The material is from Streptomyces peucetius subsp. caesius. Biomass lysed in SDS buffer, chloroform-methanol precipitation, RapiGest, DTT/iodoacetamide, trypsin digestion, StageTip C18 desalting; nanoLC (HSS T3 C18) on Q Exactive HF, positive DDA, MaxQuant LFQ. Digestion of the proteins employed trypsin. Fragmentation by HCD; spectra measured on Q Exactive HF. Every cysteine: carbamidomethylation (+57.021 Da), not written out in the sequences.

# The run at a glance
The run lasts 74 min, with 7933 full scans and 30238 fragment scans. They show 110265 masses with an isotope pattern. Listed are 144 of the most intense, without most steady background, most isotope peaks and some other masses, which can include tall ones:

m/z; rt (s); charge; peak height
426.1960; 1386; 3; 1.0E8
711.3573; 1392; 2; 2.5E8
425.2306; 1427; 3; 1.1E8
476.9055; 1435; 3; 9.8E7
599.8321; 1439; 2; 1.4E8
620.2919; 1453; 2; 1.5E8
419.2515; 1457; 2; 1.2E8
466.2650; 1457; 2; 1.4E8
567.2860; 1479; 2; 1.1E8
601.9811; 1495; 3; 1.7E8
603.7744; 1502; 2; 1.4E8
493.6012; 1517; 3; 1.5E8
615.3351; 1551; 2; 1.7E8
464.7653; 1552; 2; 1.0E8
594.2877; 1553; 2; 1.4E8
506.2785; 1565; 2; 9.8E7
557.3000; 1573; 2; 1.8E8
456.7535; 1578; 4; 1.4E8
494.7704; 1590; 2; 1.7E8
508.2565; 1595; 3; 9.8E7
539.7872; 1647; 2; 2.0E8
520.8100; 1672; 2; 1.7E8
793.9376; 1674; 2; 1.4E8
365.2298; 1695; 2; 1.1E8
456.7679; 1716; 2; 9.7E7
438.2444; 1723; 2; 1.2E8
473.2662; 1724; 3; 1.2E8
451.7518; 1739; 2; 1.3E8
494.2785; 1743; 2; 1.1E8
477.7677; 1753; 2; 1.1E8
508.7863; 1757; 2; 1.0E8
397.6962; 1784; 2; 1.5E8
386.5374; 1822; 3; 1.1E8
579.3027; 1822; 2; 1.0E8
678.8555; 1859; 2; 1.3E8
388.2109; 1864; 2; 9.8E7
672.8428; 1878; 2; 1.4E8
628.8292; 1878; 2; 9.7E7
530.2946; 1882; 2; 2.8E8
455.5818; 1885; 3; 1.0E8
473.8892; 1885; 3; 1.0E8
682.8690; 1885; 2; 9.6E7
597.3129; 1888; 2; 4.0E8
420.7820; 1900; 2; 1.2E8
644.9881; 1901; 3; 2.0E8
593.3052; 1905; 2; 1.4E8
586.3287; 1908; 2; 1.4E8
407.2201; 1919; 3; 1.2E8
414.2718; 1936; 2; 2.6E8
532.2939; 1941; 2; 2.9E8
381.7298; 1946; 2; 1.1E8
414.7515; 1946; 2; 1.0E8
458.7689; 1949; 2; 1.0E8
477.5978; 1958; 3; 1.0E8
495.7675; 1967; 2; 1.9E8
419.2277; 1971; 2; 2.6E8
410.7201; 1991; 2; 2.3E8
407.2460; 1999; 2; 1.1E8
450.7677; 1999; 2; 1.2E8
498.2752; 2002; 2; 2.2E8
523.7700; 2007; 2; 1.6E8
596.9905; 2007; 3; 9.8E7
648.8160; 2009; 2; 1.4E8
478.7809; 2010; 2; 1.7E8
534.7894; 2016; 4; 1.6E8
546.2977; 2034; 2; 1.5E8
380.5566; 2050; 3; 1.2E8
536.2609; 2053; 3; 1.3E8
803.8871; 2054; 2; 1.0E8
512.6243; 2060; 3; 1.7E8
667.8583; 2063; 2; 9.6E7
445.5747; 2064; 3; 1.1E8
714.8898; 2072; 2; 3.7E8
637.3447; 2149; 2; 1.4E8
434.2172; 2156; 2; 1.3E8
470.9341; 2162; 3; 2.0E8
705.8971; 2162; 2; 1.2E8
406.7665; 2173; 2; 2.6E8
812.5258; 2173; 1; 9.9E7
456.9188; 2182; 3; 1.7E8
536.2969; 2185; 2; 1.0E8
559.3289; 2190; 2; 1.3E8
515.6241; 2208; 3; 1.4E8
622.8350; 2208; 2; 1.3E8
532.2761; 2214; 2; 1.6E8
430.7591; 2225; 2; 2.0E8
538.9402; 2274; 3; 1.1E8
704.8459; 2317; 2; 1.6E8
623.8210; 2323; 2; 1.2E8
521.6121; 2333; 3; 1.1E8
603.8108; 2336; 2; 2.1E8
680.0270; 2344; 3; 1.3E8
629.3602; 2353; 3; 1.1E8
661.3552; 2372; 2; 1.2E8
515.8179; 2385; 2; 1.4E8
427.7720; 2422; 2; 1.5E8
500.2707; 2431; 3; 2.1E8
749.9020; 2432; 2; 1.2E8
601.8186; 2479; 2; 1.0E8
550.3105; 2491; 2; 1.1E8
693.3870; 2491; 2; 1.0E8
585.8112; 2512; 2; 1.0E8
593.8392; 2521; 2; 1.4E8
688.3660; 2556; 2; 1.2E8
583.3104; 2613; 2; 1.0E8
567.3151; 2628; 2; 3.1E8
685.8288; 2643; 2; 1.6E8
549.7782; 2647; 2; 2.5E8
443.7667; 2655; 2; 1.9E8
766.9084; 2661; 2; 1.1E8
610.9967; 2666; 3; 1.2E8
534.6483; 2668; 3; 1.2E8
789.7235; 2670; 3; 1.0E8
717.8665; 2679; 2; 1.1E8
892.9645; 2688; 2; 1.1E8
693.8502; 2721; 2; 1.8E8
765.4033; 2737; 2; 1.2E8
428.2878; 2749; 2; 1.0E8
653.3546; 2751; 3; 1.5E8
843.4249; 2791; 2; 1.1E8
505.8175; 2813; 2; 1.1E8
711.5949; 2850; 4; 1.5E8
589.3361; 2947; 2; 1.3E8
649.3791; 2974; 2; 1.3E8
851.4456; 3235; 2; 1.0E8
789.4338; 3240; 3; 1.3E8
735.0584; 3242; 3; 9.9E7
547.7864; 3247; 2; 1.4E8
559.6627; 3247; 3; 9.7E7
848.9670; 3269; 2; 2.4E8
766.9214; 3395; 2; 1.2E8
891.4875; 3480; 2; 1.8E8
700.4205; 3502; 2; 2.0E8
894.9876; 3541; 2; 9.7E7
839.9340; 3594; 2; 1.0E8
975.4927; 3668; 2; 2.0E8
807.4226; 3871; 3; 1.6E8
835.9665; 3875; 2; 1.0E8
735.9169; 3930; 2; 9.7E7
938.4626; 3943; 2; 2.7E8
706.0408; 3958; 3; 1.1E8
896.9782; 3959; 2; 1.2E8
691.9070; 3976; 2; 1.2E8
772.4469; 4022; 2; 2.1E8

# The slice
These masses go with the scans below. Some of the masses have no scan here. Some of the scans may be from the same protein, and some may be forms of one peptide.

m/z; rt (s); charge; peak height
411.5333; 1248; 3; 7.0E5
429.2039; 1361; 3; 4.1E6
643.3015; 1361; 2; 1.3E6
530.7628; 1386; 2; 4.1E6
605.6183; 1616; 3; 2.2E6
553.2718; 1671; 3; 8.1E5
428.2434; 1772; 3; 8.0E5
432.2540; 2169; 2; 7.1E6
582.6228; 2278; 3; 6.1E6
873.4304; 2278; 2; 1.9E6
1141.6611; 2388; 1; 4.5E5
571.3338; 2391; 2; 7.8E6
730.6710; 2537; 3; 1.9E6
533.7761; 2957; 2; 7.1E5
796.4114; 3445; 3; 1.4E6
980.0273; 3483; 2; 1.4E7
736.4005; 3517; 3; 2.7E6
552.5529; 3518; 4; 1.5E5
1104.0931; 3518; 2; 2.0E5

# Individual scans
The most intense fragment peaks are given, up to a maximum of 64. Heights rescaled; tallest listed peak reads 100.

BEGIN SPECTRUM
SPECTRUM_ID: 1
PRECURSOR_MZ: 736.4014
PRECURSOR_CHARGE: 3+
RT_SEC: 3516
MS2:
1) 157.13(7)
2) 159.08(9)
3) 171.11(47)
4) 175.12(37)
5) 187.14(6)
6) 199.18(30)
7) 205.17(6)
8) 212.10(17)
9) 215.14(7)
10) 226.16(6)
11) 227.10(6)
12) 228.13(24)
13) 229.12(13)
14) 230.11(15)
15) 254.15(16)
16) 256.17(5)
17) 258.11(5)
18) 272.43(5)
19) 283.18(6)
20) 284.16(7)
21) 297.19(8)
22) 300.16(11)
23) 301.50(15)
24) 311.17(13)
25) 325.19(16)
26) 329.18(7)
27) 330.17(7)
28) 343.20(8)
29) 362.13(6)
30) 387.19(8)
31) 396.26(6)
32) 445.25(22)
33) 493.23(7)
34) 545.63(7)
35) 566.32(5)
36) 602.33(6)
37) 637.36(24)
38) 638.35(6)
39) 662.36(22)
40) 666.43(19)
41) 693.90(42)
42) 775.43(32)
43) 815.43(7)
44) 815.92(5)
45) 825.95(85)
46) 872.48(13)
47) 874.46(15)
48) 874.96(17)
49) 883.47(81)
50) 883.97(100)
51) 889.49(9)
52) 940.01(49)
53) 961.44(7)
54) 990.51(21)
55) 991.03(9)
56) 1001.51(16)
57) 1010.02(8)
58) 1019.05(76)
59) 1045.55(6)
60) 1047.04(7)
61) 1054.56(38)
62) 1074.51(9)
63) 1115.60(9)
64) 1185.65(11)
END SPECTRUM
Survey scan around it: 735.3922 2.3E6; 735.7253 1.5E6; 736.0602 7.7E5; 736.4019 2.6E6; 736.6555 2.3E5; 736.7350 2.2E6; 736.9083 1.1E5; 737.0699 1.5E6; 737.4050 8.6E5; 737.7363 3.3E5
Top candidate: VAGTLDTYLAAIEARPQVYR 99%
From: TetR/AcrR family transcriptional regulator (OGH68_04590, A0ABY6I1H1)
Identified fragments:
| m/z | ion |
|---|---|
| 175.12 | y1 |
| 662.36 | y5 |
| 889.49 | y7 |
| 445.25 | y7++ |
| 566.32 | y9++ |
| 637.36 | y11++ |
| 693.90 | y12++ |
| 775.43 | y13++ |
| 825.95 | y14++ |
| 883.47 | y15++ |
| 940.01 | y16++ |
| 1019.05 | y18++ |
| 1054.56 | y19++ |
| 171.11 | b2 |
| 228.13 | b3 |
| 329.18 | b4 |
| 872.48 | y7-NH3 |
| 1001.51 | y8-NH3 |
| 1185.65 | y10-NH3 |
| 874.46 | y15-H2O++ |
| 874.96 | y15-NH3++ |
| 1045.55 | y19-H2O++ |
| 311.17 | b4-H2O |
| 159.08 | int. GT |
| 187.14 | int. TL-CO |
| 212.10 | int. AGT-H2O |
| 215.14 | int. TL |
| 229.12 | int. LD |
| 230.11 | int. AGT |
| 256.17 | int. LAA |
| 325.19 | int. PQV |
| 330.17 | int. TLD |
| 387.19 | int. GTLD |
| 493.23 | int. LDTY |
| 883.97 | y15++ iso1 |

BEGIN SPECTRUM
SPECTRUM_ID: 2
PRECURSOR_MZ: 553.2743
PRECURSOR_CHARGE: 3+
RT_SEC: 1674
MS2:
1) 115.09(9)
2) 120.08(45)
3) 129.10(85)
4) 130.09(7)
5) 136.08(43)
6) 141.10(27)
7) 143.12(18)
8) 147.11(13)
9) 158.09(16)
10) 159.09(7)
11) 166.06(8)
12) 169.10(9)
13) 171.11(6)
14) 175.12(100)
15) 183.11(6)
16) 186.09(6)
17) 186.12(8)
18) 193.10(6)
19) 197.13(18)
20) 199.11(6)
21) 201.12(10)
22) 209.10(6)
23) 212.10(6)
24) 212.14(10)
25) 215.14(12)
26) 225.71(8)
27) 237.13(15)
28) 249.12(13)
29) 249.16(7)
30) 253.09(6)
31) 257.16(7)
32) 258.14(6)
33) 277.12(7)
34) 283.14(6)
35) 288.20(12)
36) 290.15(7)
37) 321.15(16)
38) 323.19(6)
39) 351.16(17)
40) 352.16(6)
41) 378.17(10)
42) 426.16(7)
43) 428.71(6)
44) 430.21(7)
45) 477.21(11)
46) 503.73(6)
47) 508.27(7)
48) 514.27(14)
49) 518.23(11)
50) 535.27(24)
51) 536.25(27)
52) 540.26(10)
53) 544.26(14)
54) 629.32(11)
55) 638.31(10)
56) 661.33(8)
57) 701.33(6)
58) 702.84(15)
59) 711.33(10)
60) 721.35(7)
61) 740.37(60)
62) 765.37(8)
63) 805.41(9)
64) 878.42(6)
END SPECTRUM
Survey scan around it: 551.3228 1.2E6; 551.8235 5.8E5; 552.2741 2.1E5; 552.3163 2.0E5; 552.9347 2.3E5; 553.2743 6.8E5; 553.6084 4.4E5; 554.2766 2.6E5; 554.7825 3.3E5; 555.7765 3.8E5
Top candidate: unassigned

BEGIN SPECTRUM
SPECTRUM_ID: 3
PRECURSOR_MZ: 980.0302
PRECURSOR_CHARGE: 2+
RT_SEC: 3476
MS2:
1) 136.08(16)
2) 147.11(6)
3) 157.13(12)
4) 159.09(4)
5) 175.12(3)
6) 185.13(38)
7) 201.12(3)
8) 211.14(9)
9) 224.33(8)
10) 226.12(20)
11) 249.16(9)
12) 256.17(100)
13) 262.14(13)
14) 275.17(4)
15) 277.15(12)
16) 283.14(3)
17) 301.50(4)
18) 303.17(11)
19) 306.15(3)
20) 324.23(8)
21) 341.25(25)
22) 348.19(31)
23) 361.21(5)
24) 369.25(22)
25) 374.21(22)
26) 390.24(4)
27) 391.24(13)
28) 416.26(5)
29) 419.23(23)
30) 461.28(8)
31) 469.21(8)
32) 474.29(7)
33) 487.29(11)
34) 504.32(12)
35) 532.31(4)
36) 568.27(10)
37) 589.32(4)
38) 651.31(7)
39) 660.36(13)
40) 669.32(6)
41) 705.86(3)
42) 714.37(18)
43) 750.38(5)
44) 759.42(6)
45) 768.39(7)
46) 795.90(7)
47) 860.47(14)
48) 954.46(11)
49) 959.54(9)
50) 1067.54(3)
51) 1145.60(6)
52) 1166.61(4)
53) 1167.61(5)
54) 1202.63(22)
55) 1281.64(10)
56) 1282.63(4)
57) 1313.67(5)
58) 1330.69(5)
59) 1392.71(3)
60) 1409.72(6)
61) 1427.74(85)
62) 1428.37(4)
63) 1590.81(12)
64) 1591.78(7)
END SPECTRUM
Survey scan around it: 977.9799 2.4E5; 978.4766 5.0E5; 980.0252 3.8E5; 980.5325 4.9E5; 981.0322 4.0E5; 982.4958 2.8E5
Top candidate: no reliable match

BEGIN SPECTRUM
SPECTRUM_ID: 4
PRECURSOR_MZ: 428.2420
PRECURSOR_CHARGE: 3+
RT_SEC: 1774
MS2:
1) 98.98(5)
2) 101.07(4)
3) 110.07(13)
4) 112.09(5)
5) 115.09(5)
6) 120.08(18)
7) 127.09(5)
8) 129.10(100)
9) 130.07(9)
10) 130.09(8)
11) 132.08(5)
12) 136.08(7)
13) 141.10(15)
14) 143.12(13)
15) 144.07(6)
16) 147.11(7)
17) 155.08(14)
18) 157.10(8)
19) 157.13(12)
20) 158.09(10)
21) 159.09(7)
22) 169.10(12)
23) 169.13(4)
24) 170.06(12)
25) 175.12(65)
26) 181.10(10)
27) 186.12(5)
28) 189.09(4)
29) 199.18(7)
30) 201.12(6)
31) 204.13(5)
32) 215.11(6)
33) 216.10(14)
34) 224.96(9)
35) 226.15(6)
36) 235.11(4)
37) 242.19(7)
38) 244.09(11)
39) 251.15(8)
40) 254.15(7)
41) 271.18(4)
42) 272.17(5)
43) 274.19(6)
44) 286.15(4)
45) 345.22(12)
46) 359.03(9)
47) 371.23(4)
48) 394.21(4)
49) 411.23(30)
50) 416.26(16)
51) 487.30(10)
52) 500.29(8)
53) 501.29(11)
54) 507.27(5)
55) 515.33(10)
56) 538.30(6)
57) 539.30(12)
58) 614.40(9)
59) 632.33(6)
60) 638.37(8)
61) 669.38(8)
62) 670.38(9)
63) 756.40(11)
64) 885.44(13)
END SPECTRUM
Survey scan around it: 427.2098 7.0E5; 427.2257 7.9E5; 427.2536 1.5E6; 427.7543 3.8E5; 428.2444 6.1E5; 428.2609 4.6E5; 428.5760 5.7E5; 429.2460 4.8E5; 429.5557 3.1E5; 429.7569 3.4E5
Top candidate: GVLKEGPDAAGLR 99%
Identified fragments:
| m/z | ion |
|---|---|
| 175.12 | y1 |
| 345.22 | y3 |
| 416.26 | y4 |
| 487.30 | y5 |
| 756.40 | y8 |
| 885.44 | y9 |
| 507.27 | y10++ |
| 157.10 | b2 |
| 158.09 | y1-NH3 |
| 271.18 | y2-NH3 |
| 129.10 | a2 |
| 242.19 | a3 |
| 371.23 | int. LKE |
| 112.09 | Imm-R-NH3 |

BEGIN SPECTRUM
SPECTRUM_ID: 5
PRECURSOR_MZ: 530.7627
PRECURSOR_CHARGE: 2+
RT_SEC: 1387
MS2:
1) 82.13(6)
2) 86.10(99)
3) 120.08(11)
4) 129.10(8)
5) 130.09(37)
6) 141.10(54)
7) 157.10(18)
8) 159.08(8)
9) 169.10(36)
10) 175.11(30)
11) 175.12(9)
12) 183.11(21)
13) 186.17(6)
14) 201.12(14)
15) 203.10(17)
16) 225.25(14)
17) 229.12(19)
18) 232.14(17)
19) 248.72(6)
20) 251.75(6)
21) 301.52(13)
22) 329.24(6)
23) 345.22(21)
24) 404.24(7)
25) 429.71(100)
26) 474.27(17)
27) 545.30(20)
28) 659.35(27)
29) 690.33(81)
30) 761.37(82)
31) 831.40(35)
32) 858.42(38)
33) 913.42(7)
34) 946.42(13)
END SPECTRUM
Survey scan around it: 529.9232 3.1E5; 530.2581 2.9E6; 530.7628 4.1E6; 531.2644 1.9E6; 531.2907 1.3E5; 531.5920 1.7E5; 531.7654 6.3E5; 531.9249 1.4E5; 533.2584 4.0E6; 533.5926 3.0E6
Top candidate: TTPAGGNTWR 90%
Identified fragments:
| m/z | ion |
|---|---|
| 690.33 | y6 |
| 761.37 | y7 |
| 858.42 | y8 |
| 429.71 | y8++ |
| 203.10 | b2 |
| 175.11 | a2 |

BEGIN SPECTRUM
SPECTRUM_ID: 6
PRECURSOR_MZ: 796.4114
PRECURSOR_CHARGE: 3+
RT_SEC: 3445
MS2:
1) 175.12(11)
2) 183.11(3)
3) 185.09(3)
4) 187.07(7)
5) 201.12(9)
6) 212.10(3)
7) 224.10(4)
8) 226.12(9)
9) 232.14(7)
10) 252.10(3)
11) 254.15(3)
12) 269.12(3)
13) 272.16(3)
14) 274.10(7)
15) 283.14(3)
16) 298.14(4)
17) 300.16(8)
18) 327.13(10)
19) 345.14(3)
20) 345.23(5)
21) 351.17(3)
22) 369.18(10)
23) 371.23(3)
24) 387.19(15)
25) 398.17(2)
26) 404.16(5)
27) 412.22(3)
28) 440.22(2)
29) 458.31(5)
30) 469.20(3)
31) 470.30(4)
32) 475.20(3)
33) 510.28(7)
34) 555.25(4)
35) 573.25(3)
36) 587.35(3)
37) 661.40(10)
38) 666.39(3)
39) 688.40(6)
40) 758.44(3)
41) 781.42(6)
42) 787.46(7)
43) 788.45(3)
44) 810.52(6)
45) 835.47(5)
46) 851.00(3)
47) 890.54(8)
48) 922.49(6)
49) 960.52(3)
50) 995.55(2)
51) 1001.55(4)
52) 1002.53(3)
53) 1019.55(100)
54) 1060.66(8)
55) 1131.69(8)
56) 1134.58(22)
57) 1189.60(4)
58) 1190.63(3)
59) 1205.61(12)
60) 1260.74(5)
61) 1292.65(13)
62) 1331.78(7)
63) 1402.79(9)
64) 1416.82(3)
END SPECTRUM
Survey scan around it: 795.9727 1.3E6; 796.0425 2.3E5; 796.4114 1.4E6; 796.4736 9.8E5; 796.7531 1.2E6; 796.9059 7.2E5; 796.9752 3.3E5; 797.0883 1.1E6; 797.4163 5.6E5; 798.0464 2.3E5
Top candidate: DGPQASMNAIAAEAGITKPILYR 90%
From: TetR/AcrR family transcriptional regulator (OGH68_04590, A0ABY6I1H1)
Identified fragments:
| m/z | ion |
|---|---|
| 175.12 | y1 |
| 661.40 | y5 |
| 890.54 | y7 |
| 1060.66 | y9 |
| 1131.69 | y10 |
| 1260.74 | y11 |
| 1331.78 | y12 |
| 666.39 | y12++ |
| 1402.79 | y13 |
| 758.44 | y14++ |
| 851.00 | y16++ |
| 995.55 | y19++ |
| 398.17 | b4 |
| 469.20 | b5 |
| 252.10 | b3-H2O |

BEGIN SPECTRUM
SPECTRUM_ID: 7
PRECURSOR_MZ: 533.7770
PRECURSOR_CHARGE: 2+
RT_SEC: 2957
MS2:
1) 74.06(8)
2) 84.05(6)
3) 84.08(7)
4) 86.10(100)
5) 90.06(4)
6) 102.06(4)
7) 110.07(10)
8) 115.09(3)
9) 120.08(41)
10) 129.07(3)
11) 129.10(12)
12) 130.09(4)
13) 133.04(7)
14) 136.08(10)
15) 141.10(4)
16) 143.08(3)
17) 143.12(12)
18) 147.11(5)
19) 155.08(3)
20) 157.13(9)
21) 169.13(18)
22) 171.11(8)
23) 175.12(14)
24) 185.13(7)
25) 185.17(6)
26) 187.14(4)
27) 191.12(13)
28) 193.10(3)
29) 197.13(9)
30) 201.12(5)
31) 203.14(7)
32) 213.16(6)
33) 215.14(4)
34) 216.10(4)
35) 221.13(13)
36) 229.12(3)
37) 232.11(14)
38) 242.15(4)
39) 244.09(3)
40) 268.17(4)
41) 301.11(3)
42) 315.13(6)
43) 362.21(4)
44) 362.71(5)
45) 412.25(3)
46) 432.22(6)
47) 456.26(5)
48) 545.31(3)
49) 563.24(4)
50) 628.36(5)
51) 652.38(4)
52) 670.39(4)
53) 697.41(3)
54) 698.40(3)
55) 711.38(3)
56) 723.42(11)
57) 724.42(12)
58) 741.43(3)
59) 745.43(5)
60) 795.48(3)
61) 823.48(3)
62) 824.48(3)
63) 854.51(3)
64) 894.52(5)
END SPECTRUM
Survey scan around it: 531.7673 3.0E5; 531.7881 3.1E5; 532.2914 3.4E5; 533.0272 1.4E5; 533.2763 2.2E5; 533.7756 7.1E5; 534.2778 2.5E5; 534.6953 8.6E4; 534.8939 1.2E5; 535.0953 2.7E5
Top candidate: none found

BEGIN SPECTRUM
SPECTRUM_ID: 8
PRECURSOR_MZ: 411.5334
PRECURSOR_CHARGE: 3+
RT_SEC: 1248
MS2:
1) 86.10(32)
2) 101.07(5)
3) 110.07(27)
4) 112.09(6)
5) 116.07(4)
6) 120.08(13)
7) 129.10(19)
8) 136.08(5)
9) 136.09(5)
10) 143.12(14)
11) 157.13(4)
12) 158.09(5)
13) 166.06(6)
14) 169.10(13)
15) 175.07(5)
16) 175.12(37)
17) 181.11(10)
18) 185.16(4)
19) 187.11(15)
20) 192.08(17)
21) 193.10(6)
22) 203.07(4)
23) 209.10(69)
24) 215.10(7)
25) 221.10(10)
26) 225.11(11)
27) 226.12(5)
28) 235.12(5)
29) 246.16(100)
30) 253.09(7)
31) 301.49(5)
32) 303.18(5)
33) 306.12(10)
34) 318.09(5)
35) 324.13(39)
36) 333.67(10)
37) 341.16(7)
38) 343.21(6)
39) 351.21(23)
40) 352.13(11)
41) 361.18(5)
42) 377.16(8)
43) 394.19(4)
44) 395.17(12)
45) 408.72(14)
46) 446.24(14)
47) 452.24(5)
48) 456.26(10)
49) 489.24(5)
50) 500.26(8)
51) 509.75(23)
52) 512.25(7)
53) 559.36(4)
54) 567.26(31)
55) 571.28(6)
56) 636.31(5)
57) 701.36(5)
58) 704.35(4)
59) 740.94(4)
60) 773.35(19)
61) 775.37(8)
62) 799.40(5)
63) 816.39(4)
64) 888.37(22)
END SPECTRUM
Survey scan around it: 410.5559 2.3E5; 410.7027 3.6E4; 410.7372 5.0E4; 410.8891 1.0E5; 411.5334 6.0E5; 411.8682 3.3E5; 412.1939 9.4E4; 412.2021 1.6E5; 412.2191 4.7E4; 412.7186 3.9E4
Top candidate: VDSDDAIRDAR 99%
Identified fragments:
| m/z | ion |
|---|---|
| 175.12 | y1 |
| 246.16 | y2 |
| 361.18 | y3 |
| 351.21 | y6++ |
| 408.72 | y7++ |
| 509.75 | y9++ |
| 567.26 | y10++ |
| 215.10 | b2 |
| 158.09 | y1-NH3 |
| 500.26 | y4-NH3 |
| 799.40 | y7-NH3 |
| 187.11 | a2 |
| 318.09 | int. DSD |
| 456.26 | int. DAIR |
| 86.10 | Imm-L/I |
| 112.09 | Imm-R-NH3 |

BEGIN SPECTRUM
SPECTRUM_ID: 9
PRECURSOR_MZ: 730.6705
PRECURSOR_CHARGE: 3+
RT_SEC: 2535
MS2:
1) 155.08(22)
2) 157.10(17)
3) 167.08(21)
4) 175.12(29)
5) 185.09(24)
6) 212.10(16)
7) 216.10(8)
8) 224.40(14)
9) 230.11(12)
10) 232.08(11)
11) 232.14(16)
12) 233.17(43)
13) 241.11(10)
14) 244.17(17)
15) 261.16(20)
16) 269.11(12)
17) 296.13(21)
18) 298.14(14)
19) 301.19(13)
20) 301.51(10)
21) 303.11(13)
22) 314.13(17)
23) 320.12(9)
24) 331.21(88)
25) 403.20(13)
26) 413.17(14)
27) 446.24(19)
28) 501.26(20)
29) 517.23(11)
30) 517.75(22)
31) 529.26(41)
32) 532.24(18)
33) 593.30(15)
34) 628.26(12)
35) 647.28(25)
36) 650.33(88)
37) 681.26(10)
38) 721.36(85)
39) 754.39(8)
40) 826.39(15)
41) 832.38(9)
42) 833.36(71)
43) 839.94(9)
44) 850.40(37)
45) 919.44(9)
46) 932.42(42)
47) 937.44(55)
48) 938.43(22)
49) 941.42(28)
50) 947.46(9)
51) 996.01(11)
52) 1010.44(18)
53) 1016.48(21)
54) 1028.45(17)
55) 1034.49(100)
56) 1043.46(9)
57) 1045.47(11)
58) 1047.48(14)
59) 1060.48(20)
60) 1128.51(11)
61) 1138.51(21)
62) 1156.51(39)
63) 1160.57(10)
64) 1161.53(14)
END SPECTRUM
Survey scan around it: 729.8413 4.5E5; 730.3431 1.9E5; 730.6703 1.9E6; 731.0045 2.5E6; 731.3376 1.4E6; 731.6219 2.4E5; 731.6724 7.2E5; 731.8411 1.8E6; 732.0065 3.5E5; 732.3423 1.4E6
Top candidate: FLMHPAEDSQPSEAGFDVGR 99%
From: TetR/AcrR family transcriptional regulator (OGH68_04590, A0ABY6I1H1)
Identified fragments:
| m/z | ion |
|---|---|
| 175.12 | y1 |
| 232.14 | y2 |
| 331.21 | y3 |
| 446.24 | y4 |
| 593.30 | y5 |
| 650.33 | y6 |
| 721.36 | y7 |
| 850.40 | y8 |
| 937.44 | y9 |
| 1034.49 | y10 |
| 517.75 | y10++ |
| 261.16 | b2 |
| 529.26 | b4 |
| 826.39 | b7 |
| 941.42 | b8 |
| 1028.45 | b9 |
| 1156.51 | b10 |
| 1016.48 | y10-H2O |
| 1010.44 | b9-H2O |
| 1138.51 | b10-H2O |
| 233.17 | a2 |
| 501.26 | a4 |
| 1128.51 | a10 |
| 157.10 | int. VG |
| 167.08 | int. PS-H2O |
| 185.09 | int. PS |
| 216.10 | int. SQ |
| 241.11 | int. MH-CO |
| 269.11 | int. MH |
| 296.13 | int. PSE-H2O |
| 298.14 | int. PAE |
| 314.13 | int. PSE |
| 320.12 | int. GFD |
| 413.17 | int. PAED |
| 628.26 | int. PAEDSQ |

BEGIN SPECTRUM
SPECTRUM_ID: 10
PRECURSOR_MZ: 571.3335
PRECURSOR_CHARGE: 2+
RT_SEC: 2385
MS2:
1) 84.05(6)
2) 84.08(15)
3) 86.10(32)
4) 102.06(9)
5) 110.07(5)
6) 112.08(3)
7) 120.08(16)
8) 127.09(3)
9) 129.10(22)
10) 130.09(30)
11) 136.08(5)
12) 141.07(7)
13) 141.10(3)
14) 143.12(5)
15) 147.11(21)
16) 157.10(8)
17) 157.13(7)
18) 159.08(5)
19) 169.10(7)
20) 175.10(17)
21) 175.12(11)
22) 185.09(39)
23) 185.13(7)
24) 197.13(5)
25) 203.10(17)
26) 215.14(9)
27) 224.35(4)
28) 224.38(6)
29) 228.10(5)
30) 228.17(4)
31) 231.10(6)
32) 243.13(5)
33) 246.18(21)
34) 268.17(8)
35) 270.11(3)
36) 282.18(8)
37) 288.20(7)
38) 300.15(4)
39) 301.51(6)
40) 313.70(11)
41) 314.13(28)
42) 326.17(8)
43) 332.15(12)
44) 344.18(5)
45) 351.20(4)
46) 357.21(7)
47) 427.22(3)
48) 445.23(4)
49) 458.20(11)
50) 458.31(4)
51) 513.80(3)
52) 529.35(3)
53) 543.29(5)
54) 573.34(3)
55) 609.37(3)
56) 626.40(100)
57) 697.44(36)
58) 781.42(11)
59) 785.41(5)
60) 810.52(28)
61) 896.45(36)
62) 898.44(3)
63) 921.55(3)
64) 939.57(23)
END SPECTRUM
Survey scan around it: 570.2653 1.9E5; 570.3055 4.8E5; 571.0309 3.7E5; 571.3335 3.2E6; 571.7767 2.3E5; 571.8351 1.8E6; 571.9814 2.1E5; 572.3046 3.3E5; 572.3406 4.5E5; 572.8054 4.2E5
Top candidate: TTELAPALVAR 99%
Identified fragments:
| m/z | ion |
|---|---|
| 175.12 | y1 |
| 458.31 | y4 |
| 529.35 | y5 |
| 626.40 | y6 |
| 313.70 | y6++ |
| 697.44 | y7 |
| 810.52 | y8 |
| 939.57 | y9 |
| 203.10 | b2 |
| 332.15 | b3 |
| 445.23 | b4 |
| 609.37 | y6-NH3 |
| 921.55 | y9-H2O |
| 185.09 | b2-H2O |
| 314.13 | b3-H2O |
| 427.22 | b4-H2O |
| 175.10 | a2 |
| 141.10 | int. AP-CO |
| 157.13 | int. LA-CO |
| 169.10 | int. AP |
| 185.13 | int. LA |
| 215.14 | int. EL-CO |
| 231.10 | int. TE |
| 243.13 | int. EL |
| 282.18 | int. LAP |
| 326.17 | int. TEL-H2O |
| 344.18 | int. TEL |
| 84.05 | Imm-E-H2O |
| 86.10 | Imm-L/I |
| 102.06 | Imm-E |

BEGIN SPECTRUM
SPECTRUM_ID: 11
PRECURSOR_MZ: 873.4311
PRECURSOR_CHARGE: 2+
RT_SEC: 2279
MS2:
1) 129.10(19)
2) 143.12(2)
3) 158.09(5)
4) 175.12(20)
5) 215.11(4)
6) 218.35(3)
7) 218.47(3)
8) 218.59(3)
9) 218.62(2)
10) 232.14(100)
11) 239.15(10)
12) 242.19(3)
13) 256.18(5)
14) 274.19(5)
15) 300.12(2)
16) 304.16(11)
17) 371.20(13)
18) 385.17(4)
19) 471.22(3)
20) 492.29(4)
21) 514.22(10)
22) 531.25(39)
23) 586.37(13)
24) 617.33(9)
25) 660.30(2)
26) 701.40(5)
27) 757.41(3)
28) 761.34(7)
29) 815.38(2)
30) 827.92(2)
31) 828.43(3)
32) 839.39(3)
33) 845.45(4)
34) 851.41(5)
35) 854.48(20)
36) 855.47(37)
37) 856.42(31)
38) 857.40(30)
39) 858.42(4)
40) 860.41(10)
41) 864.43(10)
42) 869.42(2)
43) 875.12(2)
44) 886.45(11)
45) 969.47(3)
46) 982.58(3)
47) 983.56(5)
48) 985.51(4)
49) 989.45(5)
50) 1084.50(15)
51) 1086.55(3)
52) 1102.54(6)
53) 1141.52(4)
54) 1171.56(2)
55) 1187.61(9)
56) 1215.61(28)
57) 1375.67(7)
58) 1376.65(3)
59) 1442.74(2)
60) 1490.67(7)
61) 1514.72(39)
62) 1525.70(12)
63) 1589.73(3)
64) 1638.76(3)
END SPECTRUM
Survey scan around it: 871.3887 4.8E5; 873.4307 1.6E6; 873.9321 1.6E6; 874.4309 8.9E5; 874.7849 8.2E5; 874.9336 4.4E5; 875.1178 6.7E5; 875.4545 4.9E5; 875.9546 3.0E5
Top candidate: VRDCLLEVTEPSDGR 98%
Identified fragments:
| m/z | ion |
|---|---|
| 175.12 | y1 |
| 232.14 | y2 |
| 531.25 | y5 |
| 660.30 | y6 |
| 761.34 | y7 |
| 860.41 | y8 |
| 989.45 | y9 |
| 1102.54 | y10 |
| 1375.67 | y12 |
| 1490.67 | y13 |
| 256.18 | b2 |
| 371.20 | b3 |
| 757.41 | b6 |
| 886.45 | b7 |
| 985.51 | b8 |
| 1086.55 | b9 |
| 1215.61 | b10 |
| 1514.72 | b13 |
| 158.09 | y1-NH3 |
| 215.11 | y2-NH3 |
| 514.22 | y5-NH3 |
| 815.38 | y14-NH3++ |
| 239.15 | b2-NH3 |
| 869.42 | b7-NH3 |
| 1187.61 | a10 |
| 864.43 | parent-H2O++ |
| 300.12 | int. PSD |

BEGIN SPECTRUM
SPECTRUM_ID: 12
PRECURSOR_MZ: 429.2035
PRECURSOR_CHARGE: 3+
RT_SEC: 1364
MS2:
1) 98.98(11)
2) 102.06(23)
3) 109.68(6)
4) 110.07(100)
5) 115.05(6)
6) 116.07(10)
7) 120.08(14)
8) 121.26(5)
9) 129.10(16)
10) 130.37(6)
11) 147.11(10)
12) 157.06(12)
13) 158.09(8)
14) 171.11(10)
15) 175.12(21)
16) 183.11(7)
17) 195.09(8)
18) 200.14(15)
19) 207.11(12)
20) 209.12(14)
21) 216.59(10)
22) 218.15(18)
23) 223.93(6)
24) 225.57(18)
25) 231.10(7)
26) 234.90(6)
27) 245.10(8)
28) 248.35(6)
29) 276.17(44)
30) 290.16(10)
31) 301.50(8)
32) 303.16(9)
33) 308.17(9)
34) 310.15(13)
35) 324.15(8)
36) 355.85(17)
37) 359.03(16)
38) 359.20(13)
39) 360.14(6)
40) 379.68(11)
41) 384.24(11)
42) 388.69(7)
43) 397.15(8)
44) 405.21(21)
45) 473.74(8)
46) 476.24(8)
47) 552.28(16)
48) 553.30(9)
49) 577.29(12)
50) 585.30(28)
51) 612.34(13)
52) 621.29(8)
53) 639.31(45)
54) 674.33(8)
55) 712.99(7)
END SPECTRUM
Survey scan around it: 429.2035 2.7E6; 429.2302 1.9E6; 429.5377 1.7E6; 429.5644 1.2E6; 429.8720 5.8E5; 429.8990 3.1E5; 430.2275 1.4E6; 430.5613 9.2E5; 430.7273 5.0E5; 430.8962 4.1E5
Top candidate: SDHGLHSFETR 99%
Identified fragments:
| m/z | ion |
|---|---|
| 175.12 | y1 |
| 276.17 | y2 |
| 405.21 | y3 |
| 552.28 | y4 |
| 639.31 | y5 |
| 388.69 | y6++ |
| 473.74 | y8++ |
| 397.15 | b4 |
| 324.15 | b6++ |
| 158.09 | y1-NH3 |
| 379.68 | y6-H2O++ |
| 171.11 | int. GL |
| 195.09 | int. HG |
| 231.10 | int. ET |
| 308.17 | int. HGL |
| 102.06 | Imm-E |
| 110.07 | Imm-H |
| 120.08 | Imm-F |

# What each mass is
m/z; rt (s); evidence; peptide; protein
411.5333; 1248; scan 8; VDSDDAIRDAR; -
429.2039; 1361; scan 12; SDHGLHSFETR; -
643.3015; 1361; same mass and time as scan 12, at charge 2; SDHGLHSFETR; -
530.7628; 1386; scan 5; TTPAGGNTWR; -
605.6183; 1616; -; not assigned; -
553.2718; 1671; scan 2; not assigned; -
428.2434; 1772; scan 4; GVLKEGPDAAGLR; -
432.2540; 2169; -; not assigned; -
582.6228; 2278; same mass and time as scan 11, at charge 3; VRDCLLEVTEPSDGR; -
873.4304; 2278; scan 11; VRDCLLEVTEPSDGR; -
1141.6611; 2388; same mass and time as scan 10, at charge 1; TTELAPALVAR; -
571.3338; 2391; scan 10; TTELAPALVAR; -
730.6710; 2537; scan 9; FLMHPAEDSQPSEAGFDVGR; TetR/AcrR family transcriptional regulator (A0ABY6I1H1)
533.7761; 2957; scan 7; not assigned; -
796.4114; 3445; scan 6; DGPQASMNAIAAEAGITKPILYR; TetR/AcrR family transcriptional regulator (A0ABY6I1H1)
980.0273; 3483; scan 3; not assigned; -
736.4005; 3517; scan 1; VAGTLDTYLAAIEARPQVYR; TetR/AcrR family transcriptional regulator (A0ABY6I1H1)
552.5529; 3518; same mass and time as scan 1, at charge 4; VAGTLDTYLAAIEARPQVYR; TetR/AcrR family transcriptional regulator (A0ABY6I1H1)
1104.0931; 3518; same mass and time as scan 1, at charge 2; VAGTLDTYLAAIEARPQVYR; TetR/AcrR family transcriptional regulator (A0ABY6I1H1)

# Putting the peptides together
- Scans 1, 6 and 9: 3 peptides of TetR/AcrR family transcriptional regulator (OGH68_04590, A0ABY6I1H1). These scans cover residues 28-50 and 88-127 of its 211 residues.